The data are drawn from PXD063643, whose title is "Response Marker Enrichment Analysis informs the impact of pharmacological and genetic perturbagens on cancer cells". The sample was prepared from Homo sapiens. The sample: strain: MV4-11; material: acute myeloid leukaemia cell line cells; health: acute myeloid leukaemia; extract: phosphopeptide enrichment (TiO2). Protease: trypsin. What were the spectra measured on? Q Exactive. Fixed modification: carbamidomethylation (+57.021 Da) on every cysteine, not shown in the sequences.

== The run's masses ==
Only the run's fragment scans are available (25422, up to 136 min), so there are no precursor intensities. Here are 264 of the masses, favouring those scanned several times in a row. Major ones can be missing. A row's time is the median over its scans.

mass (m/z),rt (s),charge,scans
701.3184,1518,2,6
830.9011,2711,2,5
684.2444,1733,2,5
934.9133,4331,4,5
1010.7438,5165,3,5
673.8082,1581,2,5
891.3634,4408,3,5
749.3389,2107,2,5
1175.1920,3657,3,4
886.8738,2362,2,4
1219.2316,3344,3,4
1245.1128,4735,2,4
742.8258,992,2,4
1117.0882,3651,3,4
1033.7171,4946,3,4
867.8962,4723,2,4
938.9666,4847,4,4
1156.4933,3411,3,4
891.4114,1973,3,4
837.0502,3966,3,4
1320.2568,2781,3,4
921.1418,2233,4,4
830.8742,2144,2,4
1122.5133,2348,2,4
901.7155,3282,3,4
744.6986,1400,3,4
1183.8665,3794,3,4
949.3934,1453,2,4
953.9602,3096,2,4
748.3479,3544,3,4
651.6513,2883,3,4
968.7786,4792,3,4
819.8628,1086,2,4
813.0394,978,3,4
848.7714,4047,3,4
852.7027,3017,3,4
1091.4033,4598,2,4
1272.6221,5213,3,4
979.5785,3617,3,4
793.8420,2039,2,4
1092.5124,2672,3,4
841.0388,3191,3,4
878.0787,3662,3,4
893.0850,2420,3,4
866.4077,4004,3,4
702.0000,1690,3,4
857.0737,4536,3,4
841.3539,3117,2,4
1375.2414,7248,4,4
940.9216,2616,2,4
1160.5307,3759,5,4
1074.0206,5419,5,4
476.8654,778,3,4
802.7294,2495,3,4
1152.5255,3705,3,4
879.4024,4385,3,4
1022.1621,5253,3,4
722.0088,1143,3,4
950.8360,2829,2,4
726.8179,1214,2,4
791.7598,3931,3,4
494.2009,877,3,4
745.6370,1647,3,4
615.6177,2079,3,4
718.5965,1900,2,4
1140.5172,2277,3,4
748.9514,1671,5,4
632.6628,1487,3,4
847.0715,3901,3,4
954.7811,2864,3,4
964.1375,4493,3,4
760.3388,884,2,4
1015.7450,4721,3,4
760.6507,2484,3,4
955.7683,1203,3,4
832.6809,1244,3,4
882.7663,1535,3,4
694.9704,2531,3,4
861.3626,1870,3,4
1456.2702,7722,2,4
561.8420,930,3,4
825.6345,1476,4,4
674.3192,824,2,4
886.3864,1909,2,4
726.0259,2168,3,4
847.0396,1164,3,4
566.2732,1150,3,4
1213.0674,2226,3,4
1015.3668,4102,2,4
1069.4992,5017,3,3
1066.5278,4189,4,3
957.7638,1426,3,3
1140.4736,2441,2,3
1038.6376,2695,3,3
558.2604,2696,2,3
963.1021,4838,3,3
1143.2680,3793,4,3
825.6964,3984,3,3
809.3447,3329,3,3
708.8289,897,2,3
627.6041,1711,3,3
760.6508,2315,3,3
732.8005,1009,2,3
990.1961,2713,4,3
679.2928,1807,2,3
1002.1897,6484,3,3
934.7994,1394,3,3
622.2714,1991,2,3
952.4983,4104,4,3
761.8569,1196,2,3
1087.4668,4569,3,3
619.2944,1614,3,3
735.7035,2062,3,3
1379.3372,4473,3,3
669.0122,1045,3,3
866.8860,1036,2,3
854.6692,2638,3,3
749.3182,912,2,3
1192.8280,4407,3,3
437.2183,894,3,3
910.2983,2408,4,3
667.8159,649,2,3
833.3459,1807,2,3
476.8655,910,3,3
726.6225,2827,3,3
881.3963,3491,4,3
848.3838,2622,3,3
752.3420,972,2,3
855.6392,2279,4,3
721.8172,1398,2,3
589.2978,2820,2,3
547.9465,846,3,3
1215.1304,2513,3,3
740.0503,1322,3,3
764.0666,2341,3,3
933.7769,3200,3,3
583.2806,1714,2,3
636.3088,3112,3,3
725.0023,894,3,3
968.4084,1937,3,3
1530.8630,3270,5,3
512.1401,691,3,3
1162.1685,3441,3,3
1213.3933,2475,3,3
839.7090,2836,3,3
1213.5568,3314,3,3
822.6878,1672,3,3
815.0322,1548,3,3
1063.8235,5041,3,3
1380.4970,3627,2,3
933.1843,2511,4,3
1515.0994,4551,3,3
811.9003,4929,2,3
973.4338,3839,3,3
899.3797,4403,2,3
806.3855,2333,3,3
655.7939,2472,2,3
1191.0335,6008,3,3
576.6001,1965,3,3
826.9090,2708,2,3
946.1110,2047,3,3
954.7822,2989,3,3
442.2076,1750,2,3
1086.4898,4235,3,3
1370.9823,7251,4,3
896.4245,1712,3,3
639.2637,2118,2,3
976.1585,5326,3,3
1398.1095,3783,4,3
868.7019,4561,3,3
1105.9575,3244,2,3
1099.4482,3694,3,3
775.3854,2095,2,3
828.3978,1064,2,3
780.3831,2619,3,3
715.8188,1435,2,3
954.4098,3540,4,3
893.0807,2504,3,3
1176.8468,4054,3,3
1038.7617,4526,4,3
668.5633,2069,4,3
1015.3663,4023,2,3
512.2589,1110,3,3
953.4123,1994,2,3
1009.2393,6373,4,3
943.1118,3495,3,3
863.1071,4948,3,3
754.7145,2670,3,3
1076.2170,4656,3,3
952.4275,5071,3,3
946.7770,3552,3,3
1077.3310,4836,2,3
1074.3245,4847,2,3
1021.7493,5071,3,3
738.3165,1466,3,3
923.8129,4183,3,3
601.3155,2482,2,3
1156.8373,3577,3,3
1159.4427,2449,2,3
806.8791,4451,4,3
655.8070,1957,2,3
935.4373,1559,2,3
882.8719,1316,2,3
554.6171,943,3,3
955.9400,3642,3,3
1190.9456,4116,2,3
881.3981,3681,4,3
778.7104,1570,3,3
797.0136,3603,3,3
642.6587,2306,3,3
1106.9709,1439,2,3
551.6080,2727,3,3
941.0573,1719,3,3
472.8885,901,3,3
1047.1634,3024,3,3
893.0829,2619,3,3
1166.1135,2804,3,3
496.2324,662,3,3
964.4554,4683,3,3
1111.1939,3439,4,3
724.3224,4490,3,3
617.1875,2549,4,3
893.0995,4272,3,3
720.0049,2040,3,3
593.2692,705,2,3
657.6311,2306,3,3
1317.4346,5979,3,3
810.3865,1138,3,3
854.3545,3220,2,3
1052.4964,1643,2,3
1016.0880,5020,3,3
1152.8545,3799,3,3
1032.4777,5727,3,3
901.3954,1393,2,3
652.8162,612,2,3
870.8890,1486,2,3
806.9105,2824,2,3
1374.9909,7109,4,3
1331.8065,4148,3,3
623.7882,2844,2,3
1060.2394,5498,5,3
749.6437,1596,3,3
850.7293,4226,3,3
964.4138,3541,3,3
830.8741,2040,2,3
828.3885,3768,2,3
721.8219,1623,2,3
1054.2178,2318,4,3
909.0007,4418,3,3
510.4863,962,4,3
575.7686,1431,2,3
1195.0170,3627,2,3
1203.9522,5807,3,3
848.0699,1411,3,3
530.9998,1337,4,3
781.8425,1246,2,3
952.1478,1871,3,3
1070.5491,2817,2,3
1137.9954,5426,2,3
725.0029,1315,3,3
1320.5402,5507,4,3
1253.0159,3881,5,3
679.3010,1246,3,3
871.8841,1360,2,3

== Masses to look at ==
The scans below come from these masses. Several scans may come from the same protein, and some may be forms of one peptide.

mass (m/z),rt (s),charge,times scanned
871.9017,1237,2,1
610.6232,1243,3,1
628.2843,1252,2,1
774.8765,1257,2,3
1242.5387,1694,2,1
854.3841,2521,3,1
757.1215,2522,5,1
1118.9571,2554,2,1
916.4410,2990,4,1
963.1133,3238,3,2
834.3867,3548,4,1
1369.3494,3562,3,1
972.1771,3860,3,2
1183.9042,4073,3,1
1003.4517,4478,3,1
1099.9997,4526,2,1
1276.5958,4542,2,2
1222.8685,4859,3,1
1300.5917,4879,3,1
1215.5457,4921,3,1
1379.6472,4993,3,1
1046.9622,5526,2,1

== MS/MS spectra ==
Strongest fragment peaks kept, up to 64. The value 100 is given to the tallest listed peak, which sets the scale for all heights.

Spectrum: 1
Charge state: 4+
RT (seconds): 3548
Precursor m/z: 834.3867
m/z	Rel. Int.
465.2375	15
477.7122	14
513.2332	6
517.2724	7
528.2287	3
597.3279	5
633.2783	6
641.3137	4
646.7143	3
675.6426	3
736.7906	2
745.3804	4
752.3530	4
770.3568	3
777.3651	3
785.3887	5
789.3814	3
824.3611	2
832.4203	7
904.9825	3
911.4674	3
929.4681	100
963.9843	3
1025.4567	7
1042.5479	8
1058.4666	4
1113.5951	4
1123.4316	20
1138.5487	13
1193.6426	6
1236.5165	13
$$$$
Candidate: SPGKAEAES[Phospho]DALPDDTVIESEALPSDIAAEAR
Confidence in the match: 50%
Alternatives: S[Phospho]PGKAEAESDALPDDTVIESEALPSDIAAEAR, probability 35%
The site of the modification is ambiguous.
From: ATP-dependent RNA helicase DDX24 (DDX24, Q9GZR7)
Identified fragments (top candidate): 517.27: y5, 745.38: y7, 832.42: y8, 929.47: y9, 465.24: y9(2+), 1042.55: y10, 1113.60: y11, 641.31: b7, 770.36: b8, 1123.43: b11, 1236.52: b12, 911.47: y9-H2O, 752.35: b8-H2O, 477.71: b10-H3PO4(2+), 1025.46: b11-H3PO4, 513.23: b11-H3PO4(2+), 1138.55: b12-H3PO4, 528.23: internal PDDTV

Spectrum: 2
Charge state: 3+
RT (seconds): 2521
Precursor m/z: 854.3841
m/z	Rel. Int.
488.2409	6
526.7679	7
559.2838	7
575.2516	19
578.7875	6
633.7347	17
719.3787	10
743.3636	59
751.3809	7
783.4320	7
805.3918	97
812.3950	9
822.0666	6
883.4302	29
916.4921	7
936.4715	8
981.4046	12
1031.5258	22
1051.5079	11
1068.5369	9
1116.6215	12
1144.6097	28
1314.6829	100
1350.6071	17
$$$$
Candidate: SGLAFSRPSQLST[Phospho]PAAS[Phospho]PSASEPR
Confidence in the match: 60%
Alternatives: SGLAFSRPSQLS[Phospho]TPAAS[Phospho]PSASEPR, probability 30%
The site of the modification is ambiguous.
From: F-box/WD repeat-containing protein 9 (FBXW9, Q5XUX1)
Identified fragments (top candidate): 488.24: y4, 559.28: y5, 743.36: y7, 981.40: y9, 575.25: y11(2+), 719.38: b7, 1031.53: b10, 1144.61: b11, 812.40: y8-H3PO4, 883.43: y9-H3PO4, 1051.51: y11-H3PO4, 1314.68: b13-H3PO4, 1116.62: a11

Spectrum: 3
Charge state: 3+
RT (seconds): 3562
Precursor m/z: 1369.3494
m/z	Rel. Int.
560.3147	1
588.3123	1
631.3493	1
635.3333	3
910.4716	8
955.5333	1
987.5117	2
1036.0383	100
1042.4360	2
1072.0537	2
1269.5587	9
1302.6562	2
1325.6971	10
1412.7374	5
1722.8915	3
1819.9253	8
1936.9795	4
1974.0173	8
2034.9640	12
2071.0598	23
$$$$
Candidate: YIHS[Phospho]PLPSAVLQIM[Oxidation]EKMPLQKLCNQITS[Phospho]LLPTHK as its M+1 isotope
Confidence in the match: 20%
Alternatives: YIHS[Phospho]PLPSAVLQIM[Oxidation]EKMPLQKLCNQITSLLPT[Phospho]HK as its M+1 isotope, probability 10%; YIHS[Phospho]PLPSAVLQIM[Oxidation]EKMPLQKLCNQIT[Phospho]SLLPTHK as its M+1 isotope, probability 10%; Y[Phospho]IHSPLPSAVLQIM[Oxidation]EKMPLQKLCNQITS[Phospho]LLPTHK as its M+1 isotope, probability 5%; other, probability 55%
The site of the modification is ambiguous.
From: Sacsin (SACS, Q9NZJ4), if the peptide is right
Identified fragments (top candidate): 1974.02: y16, 987.51: y16(2+), 2071.06: y17, 1036.04: y17(2+), 2034.96: b17, 1936.98: b17-H3PO4

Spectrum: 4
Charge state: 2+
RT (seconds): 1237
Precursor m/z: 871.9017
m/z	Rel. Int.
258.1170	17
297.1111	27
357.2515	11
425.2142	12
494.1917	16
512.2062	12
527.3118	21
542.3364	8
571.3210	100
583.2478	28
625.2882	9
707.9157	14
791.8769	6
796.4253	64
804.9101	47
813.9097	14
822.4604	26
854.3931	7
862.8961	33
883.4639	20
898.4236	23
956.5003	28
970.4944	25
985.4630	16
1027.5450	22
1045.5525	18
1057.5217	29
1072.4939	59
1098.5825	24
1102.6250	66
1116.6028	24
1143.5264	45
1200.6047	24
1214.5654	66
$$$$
Candidate: QGQSQAASSSSVTS[Phospho]PIK
Confidence in the match: 70%
Alternatives: QGQSQAASSSSVT[Phospho]SPIK, probability 15%; other, probability 15%
The site of the modification is ambiguous.
From: Cyclin-T2 (CCNT2, O60583)
Identified fragments (top candidate): 357.25: y3, 625.29: y5, 898.42: y8, 985.46: y9, 1072.49: y10, 1143.53: y11, 1214.57: y12, 527.31: y5-H3PO4, 1045.55: y11-H3PO4, 1116.60: y12-H3PO4, 512.21: b5-NH3, 583.25: b6-NH3, 862.90: prec-H2O(2+)

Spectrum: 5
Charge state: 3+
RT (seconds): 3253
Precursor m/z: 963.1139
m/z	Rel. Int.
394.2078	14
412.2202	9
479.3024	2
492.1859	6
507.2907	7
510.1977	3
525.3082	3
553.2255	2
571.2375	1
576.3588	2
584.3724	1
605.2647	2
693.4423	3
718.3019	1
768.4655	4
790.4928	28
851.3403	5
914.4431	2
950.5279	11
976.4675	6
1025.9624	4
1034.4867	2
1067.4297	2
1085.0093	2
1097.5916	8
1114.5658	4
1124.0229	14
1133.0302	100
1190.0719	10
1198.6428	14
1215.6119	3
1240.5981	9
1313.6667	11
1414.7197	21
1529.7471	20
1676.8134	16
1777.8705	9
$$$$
Candidate: S[Phospho]LQTLPTDSSTFDTDTFCPPRPKPV
Confidence in the match: 80%
Alternatives: SLQT[Phospho]LPTDSSTFDTDTFCPPRPKPV, probability 15%
The site of the modification is ambiguous.
From: Mitochondrial dynamics protein MIEF1 (MIEF1, Q9NQG6)
Identified fragments (top candidate): 693.44: y6, 790.49: y7, 950.53: y8, 1097.59: y9, 1198.64: y10, 1313.67: y11, 1414.72: y12, 1529.75: y13, 1676.81: y14, 1777.87: y15, 976.47: y17(2+), 1133.03: y20(2+), 510.20: b4, 1124.02: y20-H2O(2+), 412.22: b4-H3PO4, 492.19: b4-H2O, 525.31: b5-H3PO4, 605.26: b5-H2O, 576.36: internal PPRPK

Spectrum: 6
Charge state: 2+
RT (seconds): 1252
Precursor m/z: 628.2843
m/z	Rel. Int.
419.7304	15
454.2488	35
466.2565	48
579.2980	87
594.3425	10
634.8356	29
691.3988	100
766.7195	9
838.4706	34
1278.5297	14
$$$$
Candidate: SYS[Phospho]FPKPGHR
Confidence in the match: 90%
Alternatives: S[Phospho]YSFPKPGHR, probability 5%
The site of the modification is ambiguous.
From: Tyrosine-protein kinase SYK (SYK, P43405)
Identified fragments (top candidate): 466.26: y4, 594.34: y5, 691.40: y6, 838.47: y7, 419.73: y7(2+), 454.25: y8-H3PO4(2+), 579.30: prec-H3PO4(2+)

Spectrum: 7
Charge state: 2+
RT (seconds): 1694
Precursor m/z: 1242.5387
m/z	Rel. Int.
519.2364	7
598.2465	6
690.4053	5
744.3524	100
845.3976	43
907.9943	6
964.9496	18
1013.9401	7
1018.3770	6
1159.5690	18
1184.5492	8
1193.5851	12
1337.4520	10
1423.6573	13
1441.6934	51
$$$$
Candidate: QGGSQPSSFS[Phospho]PGQSQVTPQDQEK
Confidence in the match: 60%
Alternatives: QGGSQPS[Phospho]SFSPGQSQVTPQDQEK, probability 15%; QGGSQPSS[Phospho]FSPGQSQVTPQDQEK, probability 10%
The site of the modification is ambiguous.
From: Cleavage stimulation factor subunit 2 tau variant (CSTF2T, Q9H0L4)
Identified fragments (top candidate): 519.24: y4, 744.35: y6, 845.40: y7, 1159.57: y10, 1441.69: y13, 1013.94: y18(2+), 964.95: y18-H3PO4(2+), 598.25: internal PQDQE

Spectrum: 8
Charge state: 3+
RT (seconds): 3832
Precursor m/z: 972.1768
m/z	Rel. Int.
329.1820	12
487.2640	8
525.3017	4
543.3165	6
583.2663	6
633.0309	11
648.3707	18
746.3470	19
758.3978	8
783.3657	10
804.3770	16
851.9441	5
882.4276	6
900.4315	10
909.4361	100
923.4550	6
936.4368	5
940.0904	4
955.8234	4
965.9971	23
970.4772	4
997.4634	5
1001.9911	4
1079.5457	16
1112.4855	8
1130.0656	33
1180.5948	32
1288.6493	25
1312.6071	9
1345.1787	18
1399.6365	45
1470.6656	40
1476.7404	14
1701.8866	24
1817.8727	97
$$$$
Candidate: ILLSQTTGVAIPLHASSLDDVSLAST[Phospho]PK
Confidence in the match: 50%
Alternatives: ILLSQTTGVAIPLHASSLDDVSLAS[Phospho]TPK, probability 20%; ILLSQTTGVAIPLHASSLDDVS[Phospho]LASTPK, probability 20%
The site of the modification is ambiguous.
From: Nucleoprotein TPR (TPR, P12270)
Identified fragments (top candidate): 783.37: y7, 882.43: y8, 997.46: y9, 1112.49: y10, 1312.61: y12, 1399.64: y13, 1470.67: y14, 804.38: y15(2+), 1817.87: y17, 909.44: y17(2+), 1079.55: y21(2+), 1130.07: y22(2+), 1180.59: y23(2+), 900.43: y17-H2O(2+), 329.18: internal LSQ

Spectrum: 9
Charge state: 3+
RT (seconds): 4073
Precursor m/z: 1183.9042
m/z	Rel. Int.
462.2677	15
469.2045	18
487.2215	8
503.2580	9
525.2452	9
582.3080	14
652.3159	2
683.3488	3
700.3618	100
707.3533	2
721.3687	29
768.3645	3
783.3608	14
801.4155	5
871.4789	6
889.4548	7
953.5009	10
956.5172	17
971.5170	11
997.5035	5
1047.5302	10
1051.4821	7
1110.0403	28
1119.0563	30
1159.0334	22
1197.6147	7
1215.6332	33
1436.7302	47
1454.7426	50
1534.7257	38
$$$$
Candidate: GAMPPAPVPAGTPAPPGPATM[Oxidation]MPDGTLGLT[Phospho]PPTTER as its M+2 isotope
Confidence in the match: 45%
Alternatives: GAMPPAPVPAGTPAPPGPATM[Oxidation]MPDGT[Phospho]LGLTPPTTER as its M+2 isotope, probability 15%; other, probability 40%
The site of the modification is ambiguous.
From: Non-POU domain-containing octamer-binding protein (NONO, Q15233), if the peptide is right
Identified fragments (top candidate): 700.36: y6, 1051.48: y9, 1534.73: y14, 525.25: b6, 721.37: b8, 889.45: b10, 1047.53: b12, 1215.63: b14, 683.35: y6-NH3, 953.50: y9-H3PO4, 1436.73: y14-H3PO4, 1197.61: b14-H2O, 462.27: internal PPAPV

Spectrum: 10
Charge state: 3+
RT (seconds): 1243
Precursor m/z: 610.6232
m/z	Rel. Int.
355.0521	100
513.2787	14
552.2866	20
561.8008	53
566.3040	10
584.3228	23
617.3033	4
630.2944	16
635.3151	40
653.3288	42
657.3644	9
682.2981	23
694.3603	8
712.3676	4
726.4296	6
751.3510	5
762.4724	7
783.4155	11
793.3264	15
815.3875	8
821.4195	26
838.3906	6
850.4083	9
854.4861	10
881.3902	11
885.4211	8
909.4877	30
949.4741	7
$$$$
Candidate: SPAGPAATPAQAQAAST[Phospho]PR
Confidence in the match: 50%
Alternatives: SPAGPAATPAQAQAAS[Phospho]TPR, probability 35%
The site of the modification is ambiguous.
From: Treacle protein (TCOF1, Q13428)
Identified fragments (top candidate): 682.30: y6, 881.39: y8, 552.29: b7, 653.33: b8, 821.42: b10, 949.47: b11, 513.28: y5-H3PO4, 584.32: y6-H3PO4, 712.37: y7-H3PO4, 793.33: y7-NH3, 783.42: y8-H3PO4, 635.32: b8-H2O

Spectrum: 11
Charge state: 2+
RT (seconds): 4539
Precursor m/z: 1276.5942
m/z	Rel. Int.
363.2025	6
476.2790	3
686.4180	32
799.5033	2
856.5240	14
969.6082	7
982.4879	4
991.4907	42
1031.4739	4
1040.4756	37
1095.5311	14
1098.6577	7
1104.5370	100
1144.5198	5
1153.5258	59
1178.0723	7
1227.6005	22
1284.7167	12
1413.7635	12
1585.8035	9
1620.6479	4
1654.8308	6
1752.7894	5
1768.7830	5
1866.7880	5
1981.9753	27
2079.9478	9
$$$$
Candidate: VFPEPTES[Phospho]GDEGEELGLPLLSTR
Confidence in the match: 90%
Alternatives: VFPEPT[Phospho]ESGDEGEELGLPLLSTR, probability 10%
The site of the modification is ambiguous.
From: Telomerase Cajal body protein 1 (WRAP53, Q9BUR4)
Identified fragments (top candidate): 363.20: y3, 476.28: y4, 686.42: y6, 799.50: y7, 856.52: y8, 969.61: y9, 1098.66: y10, 1284.72: y12, 1413.76: y13, 1585.80: y15, 1752.79: y16, 2079.95: y19, 1040.48: y19(2+), 1153.53: y21(2+), 1654.83: y16-H3PO4, 1981.98: y19-H3PO4, 991.49: y19-H3PO4(2+), 1031.47: y19-H2O(2+), 1104.54: y21-H3PO4(2+), 1144.52: y21-H2O(2+), 1178.07: y22-H3PO4(2+), 1768.78: b17-H3PO4, 1227.60: prec-H3PO4(2+)

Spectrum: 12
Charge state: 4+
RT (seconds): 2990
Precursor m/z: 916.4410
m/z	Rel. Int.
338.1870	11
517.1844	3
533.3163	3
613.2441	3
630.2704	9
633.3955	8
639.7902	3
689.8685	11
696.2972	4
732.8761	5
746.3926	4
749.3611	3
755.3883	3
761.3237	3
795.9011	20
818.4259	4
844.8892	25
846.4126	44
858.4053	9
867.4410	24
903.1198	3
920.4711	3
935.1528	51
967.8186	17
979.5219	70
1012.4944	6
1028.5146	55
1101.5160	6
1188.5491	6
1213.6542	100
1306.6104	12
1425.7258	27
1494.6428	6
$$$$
Candidate: NADSELMPPPPERGDPPRLS[Phospho]PDPVAGSAVSQELR as its M+1 isotope
Confidence in the match: 60%
Alternatives: other, probability 40%
From: Telomerase Cajal body protein 1 (WRAP53, Q9BUR4), if the peptide is right
Identified fragments: 1213.65: y12, 1425.73: y14, 1028.51: y19(2+), 903.12: y25(3+), 967.82: y27(3+), 517.18: b5, 630.27: b6, 761.32: b7, 844.89: y16-NH3(2+), 979.52: y19-H3PO4(2+), 613.24: b6-NH3

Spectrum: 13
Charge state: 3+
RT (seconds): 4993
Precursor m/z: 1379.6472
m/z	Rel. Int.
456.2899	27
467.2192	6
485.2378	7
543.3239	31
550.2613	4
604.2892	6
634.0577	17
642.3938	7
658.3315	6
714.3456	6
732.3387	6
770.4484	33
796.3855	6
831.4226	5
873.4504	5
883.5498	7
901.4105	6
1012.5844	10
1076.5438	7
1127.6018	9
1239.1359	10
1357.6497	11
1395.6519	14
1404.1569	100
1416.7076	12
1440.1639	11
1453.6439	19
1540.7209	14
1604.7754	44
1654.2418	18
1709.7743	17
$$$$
Candidate: AGSSSLTQVTDLAPSLHDLDNIFDNS[Phospho]DDDELGAVSPALR as its M+1 isotope
Confidence in the match: 80%
Alternatives: AGSSSLTQVTDLAPS[Phospho]LHDLDNIFDNSDDDELGAVSPALR as its M+1 isotope, probability 10%
The site of the modification is ambiguous.
From: Mediator of RNA polymerase II transcription subunit 13-like (MED13L, Q71F56)
Identified fragments (top candidate): 456.29: y4, 543.32: y5, 642.39: y6, 770.45: y8, 883.55: y9, 1012.58: y10, 1127.60: y11, 1357.65: y13, 604.29: b7, 732.34: b8, 831.42: b9, 1540.72: y15-H3PO4, 1404.16: y26-H3PO4(2+), 485.24: b6-H2O, 714.35: b8-H2O, 550.26: internal PSLHD

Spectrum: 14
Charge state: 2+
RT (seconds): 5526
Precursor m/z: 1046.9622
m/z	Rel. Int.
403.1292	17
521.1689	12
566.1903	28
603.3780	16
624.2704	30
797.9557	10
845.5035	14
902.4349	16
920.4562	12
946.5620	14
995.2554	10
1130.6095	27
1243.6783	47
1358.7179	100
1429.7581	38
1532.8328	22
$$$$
Candidate: [Acetyl]-MDNYADLS[Phospho]DTELTTLLR
Confidence in the match: 95%
From: Emerin (EMD, P50402)
Identified fragments: 603.38: y5, 845.50: y7, 946.56: y8, 403.13: b3, 566.19: b4, 1130.61: y10-H3PO4, 1243.68: y11-H3PO4, 1358.72: y12-H3PO4, 1429.76: y13-H3PO4

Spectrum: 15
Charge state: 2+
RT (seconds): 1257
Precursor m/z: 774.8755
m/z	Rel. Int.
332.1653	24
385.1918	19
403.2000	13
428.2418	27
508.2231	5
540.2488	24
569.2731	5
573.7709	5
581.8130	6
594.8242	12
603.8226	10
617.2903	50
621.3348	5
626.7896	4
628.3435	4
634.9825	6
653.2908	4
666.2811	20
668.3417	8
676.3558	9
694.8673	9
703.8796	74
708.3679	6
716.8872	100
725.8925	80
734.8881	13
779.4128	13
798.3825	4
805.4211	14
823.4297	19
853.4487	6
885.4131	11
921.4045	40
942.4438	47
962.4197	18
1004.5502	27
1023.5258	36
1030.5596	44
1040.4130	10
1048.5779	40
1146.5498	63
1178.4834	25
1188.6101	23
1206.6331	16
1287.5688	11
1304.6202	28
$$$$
Candidate: PFSAPKPQTS[Phospho]PSPK
Confidence in the match: 90%
Alternatives: PFSAPKPQT[Phospho]SPSPK, probability 5%
The site of the modification is ambiguous.
From: Adenylyl cyclase-associated protein 1 (CAP1, Q01518)
Identified fragments (top candidate): 921.40: y8, 1146.55: y10, 573.77: y10(2+), 1304.62: y12, 332.17: b3, 403.20: b4, 628.34: b6, 853.45: b8, 653.29: b12(2+), 823.43: y8-H3PO4, 1048.58: y10-H3PO4, 1206.63: y12-H3PO4, 603.82: y12-H3PO4(2+), 385.19: b4-H2O, 708.37: b7-NH3, 1023.53: b10-H3PO4, 1287.57: b12-H2O, 725.89: prec-H3PO4(2+)

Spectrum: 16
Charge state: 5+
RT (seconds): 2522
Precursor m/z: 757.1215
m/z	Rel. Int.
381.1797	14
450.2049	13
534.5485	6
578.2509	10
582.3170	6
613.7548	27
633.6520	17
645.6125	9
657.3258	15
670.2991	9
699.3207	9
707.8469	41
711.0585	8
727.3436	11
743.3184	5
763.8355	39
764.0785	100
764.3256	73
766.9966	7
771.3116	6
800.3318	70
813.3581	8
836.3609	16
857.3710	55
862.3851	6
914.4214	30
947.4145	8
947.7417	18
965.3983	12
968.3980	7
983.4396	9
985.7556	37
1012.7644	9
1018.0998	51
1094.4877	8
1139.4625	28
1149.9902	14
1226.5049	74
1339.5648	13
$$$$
Candidate: QSVTS[Phospho]FPDADAFHHQVHDDDLLSSSEEECKDR
Confidence in the match: 35%
Alternatives: QS[Phospho]VTSFPDADAFHHQVHDDDLLSSSEEECKDR, probability 35%; QSVT[Phospho]SFPDADAFHHQVHDDDLLSSSEEECKDR, probability 20%
The site of the modification is ambiguous.
From: Emerin (EMD, P50402)
Identified fragments (top candidate): 836.36: y6, 965.40: y7, 1139.46: y9, 1226.50: y10, 613.75: y10(2+), 1339.56: y11, 670.30: y11(2+), 645.61: y16(3+), 1149.99: y19(2+), 767.00: y19(3+), 947.41: y24(3+), 985.76: y25(3+), 1018.10: y26(3+), 947.74: y24(3+) 13C

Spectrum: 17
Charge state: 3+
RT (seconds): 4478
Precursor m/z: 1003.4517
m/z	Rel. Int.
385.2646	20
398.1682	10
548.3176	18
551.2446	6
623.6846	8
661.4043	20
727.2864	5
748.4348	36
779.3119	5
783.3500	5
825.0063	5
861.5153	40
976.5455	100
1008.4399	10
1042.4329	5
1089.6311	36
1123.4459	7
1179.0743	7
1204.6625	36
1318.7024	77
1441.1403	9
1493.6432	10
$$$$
Candidate: YTQGTGGDEVDDSVS[Phospho]VNDIDLSLYIPR
Confidence in the match: 50%
Alternatives: YTQGTGGDEVDDS[Phospho]VSVNDIDLSLYIPR, probability 40%; other, probability 10%
The site of the modification is ambiguous.
From: Zinc finger CCCH domain-containing protein 15 (ZC3H15, Q8WU90)
Identified fragments (top candidate): 548.32: y4, 661.40: y5, 748.43: y6, 861.52: y7, 976.55: y8, 1089.63: y9, 1204.66: y10, 1318.70: y11, 551.24: b5, 1008.44: b10, 1123.45: b11

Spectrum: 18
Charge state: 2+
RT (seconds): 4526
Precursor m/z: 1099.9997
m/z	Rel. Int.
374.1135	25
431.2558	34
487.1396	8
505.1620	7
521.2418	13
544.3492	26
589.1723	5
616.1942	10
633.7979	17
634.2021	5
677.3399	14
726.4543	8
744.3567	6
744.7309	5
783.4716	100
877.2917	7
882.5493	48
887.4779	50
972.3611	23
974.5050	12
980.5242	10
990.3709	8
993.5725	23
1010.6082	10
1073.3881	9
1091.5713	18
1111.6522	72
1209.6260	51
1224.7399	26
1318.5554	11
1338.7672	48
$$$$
Candidate: EDEMEENLTQVGS[Phospho]ILGNLK
Confidence in the match: 99%
From: Synaptosomal-associated protein 23 (SNAP23, O00161)
Identified fragments: 431.26: y4, 544.35: y5, 980.52: y9, 1209.63: y11, 374.11: b3, 505.16: b4, 634.20: b5, 877.29: b7, 990.37: b8, 1318.56: b11, 726.45: y7-H3PO4, 783.47: y8-H3PO4, 882.55: y9-H3PO4, 1010.61: y10-H3PO4, 1091.57: y10-NH3, 1111.65: y11-H3PO4, 1224.74: y12-H3PO4, 1338.77: y13-H3PO4, 487.14: b4-H2O, 616.19: b5-H2O, 972.36: b8-H2O, 1073.39: b9-H2O

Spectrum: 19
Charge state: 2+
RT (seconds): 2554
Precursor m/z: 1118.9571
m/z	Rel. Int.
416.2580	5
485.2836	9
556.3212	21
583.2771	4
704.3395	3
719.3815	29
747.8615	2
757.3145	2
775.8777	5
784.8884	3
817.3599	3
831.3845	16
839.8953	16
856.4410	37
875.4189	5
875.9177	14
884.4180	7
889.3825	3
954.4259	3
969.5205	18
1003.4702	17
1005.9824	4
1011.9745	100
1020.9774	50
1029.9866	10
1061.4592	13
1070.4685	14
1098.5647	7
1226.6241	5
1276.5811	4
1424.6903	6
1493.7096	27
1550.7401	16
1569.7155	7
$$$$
Candidate: S[Phospho]WAQGSSEQELHYAS[Phospho]LQR
Confidence in the match: 45%
Alternatives: SWAQGS[Phospho]SEQELHYAS[Phospho]LQR, probability 25%; SWAQGSS[Phospho]EQELHYAS[Phospho]LQR, probability 20%
The site of the modification is ambiguous.
From: Leukocyte-specific transcript 1 protein (LST1, O00453)
Identified fragments (top candidate): 416.26: y3, 817.36: y6, 954.43: y7, 485.28: y4-H3PO4, 556.32: y5-H3PO4, 719.38: y6-H3PO4, 856.44: y7-H3PO4, 969.52: y8-H3PO4, 1098.56: y9-H3PO4, 1226.62: y10-H3PO4

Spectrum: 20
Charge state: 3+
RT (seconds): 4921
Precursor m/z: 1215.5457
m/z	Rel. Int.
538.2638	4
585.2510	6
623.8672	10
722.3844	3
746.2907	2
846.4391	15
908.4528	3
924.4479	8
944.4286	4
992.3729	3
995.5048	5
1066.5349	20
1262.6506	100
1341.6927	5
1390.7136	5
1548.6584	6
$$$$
Candidate: none found

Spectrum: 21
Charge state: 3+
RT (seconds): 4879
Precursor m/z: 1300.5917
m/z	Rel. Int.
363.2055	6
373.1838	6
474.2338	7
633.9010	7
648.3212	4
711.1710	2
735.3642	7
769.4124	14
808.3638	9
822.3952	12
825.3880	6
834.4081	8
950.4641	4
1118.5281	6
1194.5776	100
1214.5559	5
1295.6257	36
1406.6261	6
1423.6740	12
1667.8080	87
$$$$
Candidate: GQYYGGS[Phospho]LPNVNQIGSGTMDLPFQTPFQSSGLDTSR
Confidence in the match: 55%
Alternatives: GQYYGGSLPNVNQIGS[Phospho]GTMDLPFQTPFQSSGLDTSR, probability 20%; GQYYGGSLPNVNQIGSGT[Phospho]MDLPFQTPFQSSGLDTSR, probability 10%; other, probability 15%
The site of the modification is ambiguous.
From: CREB-regulated transcription coactivator 1 (CRTC1, Q6UUV9)
Identified fragments (top candidate): 735.36: y7, 822.40: y8, 950.46: y9, 1194.58: y11, 1295.63: y12, 1423.67: y13, 1667.81: y15, 834.41: y15(2+), 808.36: b8-H3PO4, 1118.53: b11-H3PO4, 474.23: internal PFQT

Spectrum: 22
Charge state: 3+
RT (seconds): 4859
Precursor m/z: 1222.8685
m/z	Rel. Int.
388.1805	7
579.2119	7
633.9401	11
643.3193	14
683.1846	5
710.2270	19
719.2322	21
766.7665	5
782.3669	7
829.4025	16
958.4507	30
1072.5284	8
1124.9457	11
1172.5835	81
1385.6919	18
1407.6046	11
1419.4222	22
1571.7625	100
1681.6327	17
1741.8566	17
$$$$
Candidate: HDS[Phospho]EQDNSDNNTIFVQGLGENVTIESVADYFK as its M+1 isotope
Confidence in the match: 50%
Alternatives: HDSEQDNS[Phospho]DNNTIFVQGLGENVTIESVADYFK as its M+1 isotope, probability 30%; other, probability 20%
The site of the modification is ambiguous.
From: RNA-binding protein FUS (FUS, P35637), if the peptide is right
Identified fragments (top candidate): 829.40: y7, 958.45: y8, 1172.58: y10, 1385.69: y12, 1571.76: y14, 1741.86: y16, 719.23: b12(2+), 579.21: b5-H3PO4, 710.23: b12-H2O(2+), 766.77: b13-H2O(2+)

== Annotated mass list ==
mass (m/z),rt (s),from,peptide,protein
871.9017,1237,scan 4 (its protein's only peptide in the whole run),QGQSQAASSSSVTS[Phospho]PIK (site uncertain),CCNT2 (rests on one peptide)
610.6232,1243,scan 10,SPAGPAATPAQAQAAST[Phospho]PR (site uncertain),TCOF1
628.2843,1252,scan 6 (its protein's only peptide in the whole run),SYS[Phospho]FPKPGHR (site uncertain),SYK (rests on one peptide)
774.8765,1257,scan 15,PFSAPKPQTS[Phospho]PSPK (site uncertain),CAP1
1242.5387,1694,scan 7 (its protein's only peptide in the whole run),QGGSQPSSFS[Phospho]PGQSQVTPQDQEK (site uncertain),CSTF2T (rests on one peptide)
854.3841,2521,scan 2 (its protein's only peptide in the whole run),SGLAFSRPSQLST[Phospho]PAAS[Phospho]PSASEPR (site uncertain),FBXW9 (rests on one peptide)
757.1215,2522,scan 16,QSVTS[Phospho]FPDADAFHHQVHDDDLLSSSEEECKDR (site uncertain),EMD
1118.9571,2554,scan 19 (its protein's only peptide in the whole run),S[Phospho]WAQGSSEQELHYAS[Phospho]LQR (site uncertain),LST1 (rests on one peptide)
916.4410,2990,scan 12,NADSELMPPPPERGDPPRLS[Phospho]PDPVAGSAVSQELR as its M+1 isotope (uncertain),"WRAP53, if the peptide is right"
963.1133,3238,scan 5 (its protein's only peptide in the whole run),S[Phospho]LQTLPTDSSTFDTDTFCPPRPKPV (site uncertain),MIEF1 (rests on one peptide)
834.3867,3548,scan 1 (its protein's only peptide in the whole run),SPGKAEAES[Phospho]DALPDDTVIESEALPSDIAAEAR (site uncertain),DDX24 (rests on one peptide)
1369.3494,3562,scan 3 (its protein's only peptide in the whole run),YIHS[Phospho]PLPSAVLQIM[Oxidation]EKMPLQKLCNQITS[Phospho]LLPTHK as its M+1 isotope (only a guess),"SACS, if the peptide is right (rests on one peptide)"
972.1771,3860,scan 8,ILLSQTTGVAIPLHASSLDDVSLAST[Phospho]PK (site uncertain),TPR
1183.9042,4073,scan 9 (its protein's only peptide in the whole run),GAMPPAPVPAGTPAPPGPATM[Oxidation]MPDGTLGLT[Phospho]PPTTER as its M+2 isotope (only a guess),"NONO, if the peptide is right (rests on one peptide)"
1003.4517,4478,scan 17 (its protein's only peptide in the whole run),YTQGTGGDEVDDSVS[Phospho]VNDIDLSLYIPR (site uncertain),ZC3H15 (rests on one peptide)
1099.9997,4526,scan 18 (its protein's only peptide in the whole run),EDEMEENLTQVGS[Phospho]ILGNLK,SNAP23 (rests on one peptide)
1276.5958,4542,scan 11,VFPEPTES[Phospho]GDEGEELGLPLLSTR (site uncertain),WRAP53
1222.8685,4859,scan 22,HDS[Phospho]EQDNSDNNTIFVQGLGENVTIESVADYFK as its M+1 isotope (only a guess),"FUS, if the peptide is right"
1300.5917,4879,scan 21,GQYYGGS[Phospho]LPNVNQIGSGTMDLPFQTPFQSSGLDTSR (site uncertain),CRTC1
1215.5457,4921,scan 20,unknown,-
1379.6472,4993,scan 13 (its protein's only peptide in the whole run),AGSSSLTQVTDLAPSLHDLDNIFDNS[Phospho]DDDELGAVSPALR as its M+1 isotope (site uncertain),MED13L (rests on one peptide)
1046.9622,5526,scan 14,[Acetyl]-MDNYADLS[Phospho]DTELTTLLR,EMD

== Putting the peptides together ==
- Scans 14 and 16: 2 peptides of Emerin (EMD, P50402). These scans cover residues 1-17 and 119-150 of its 254 residues.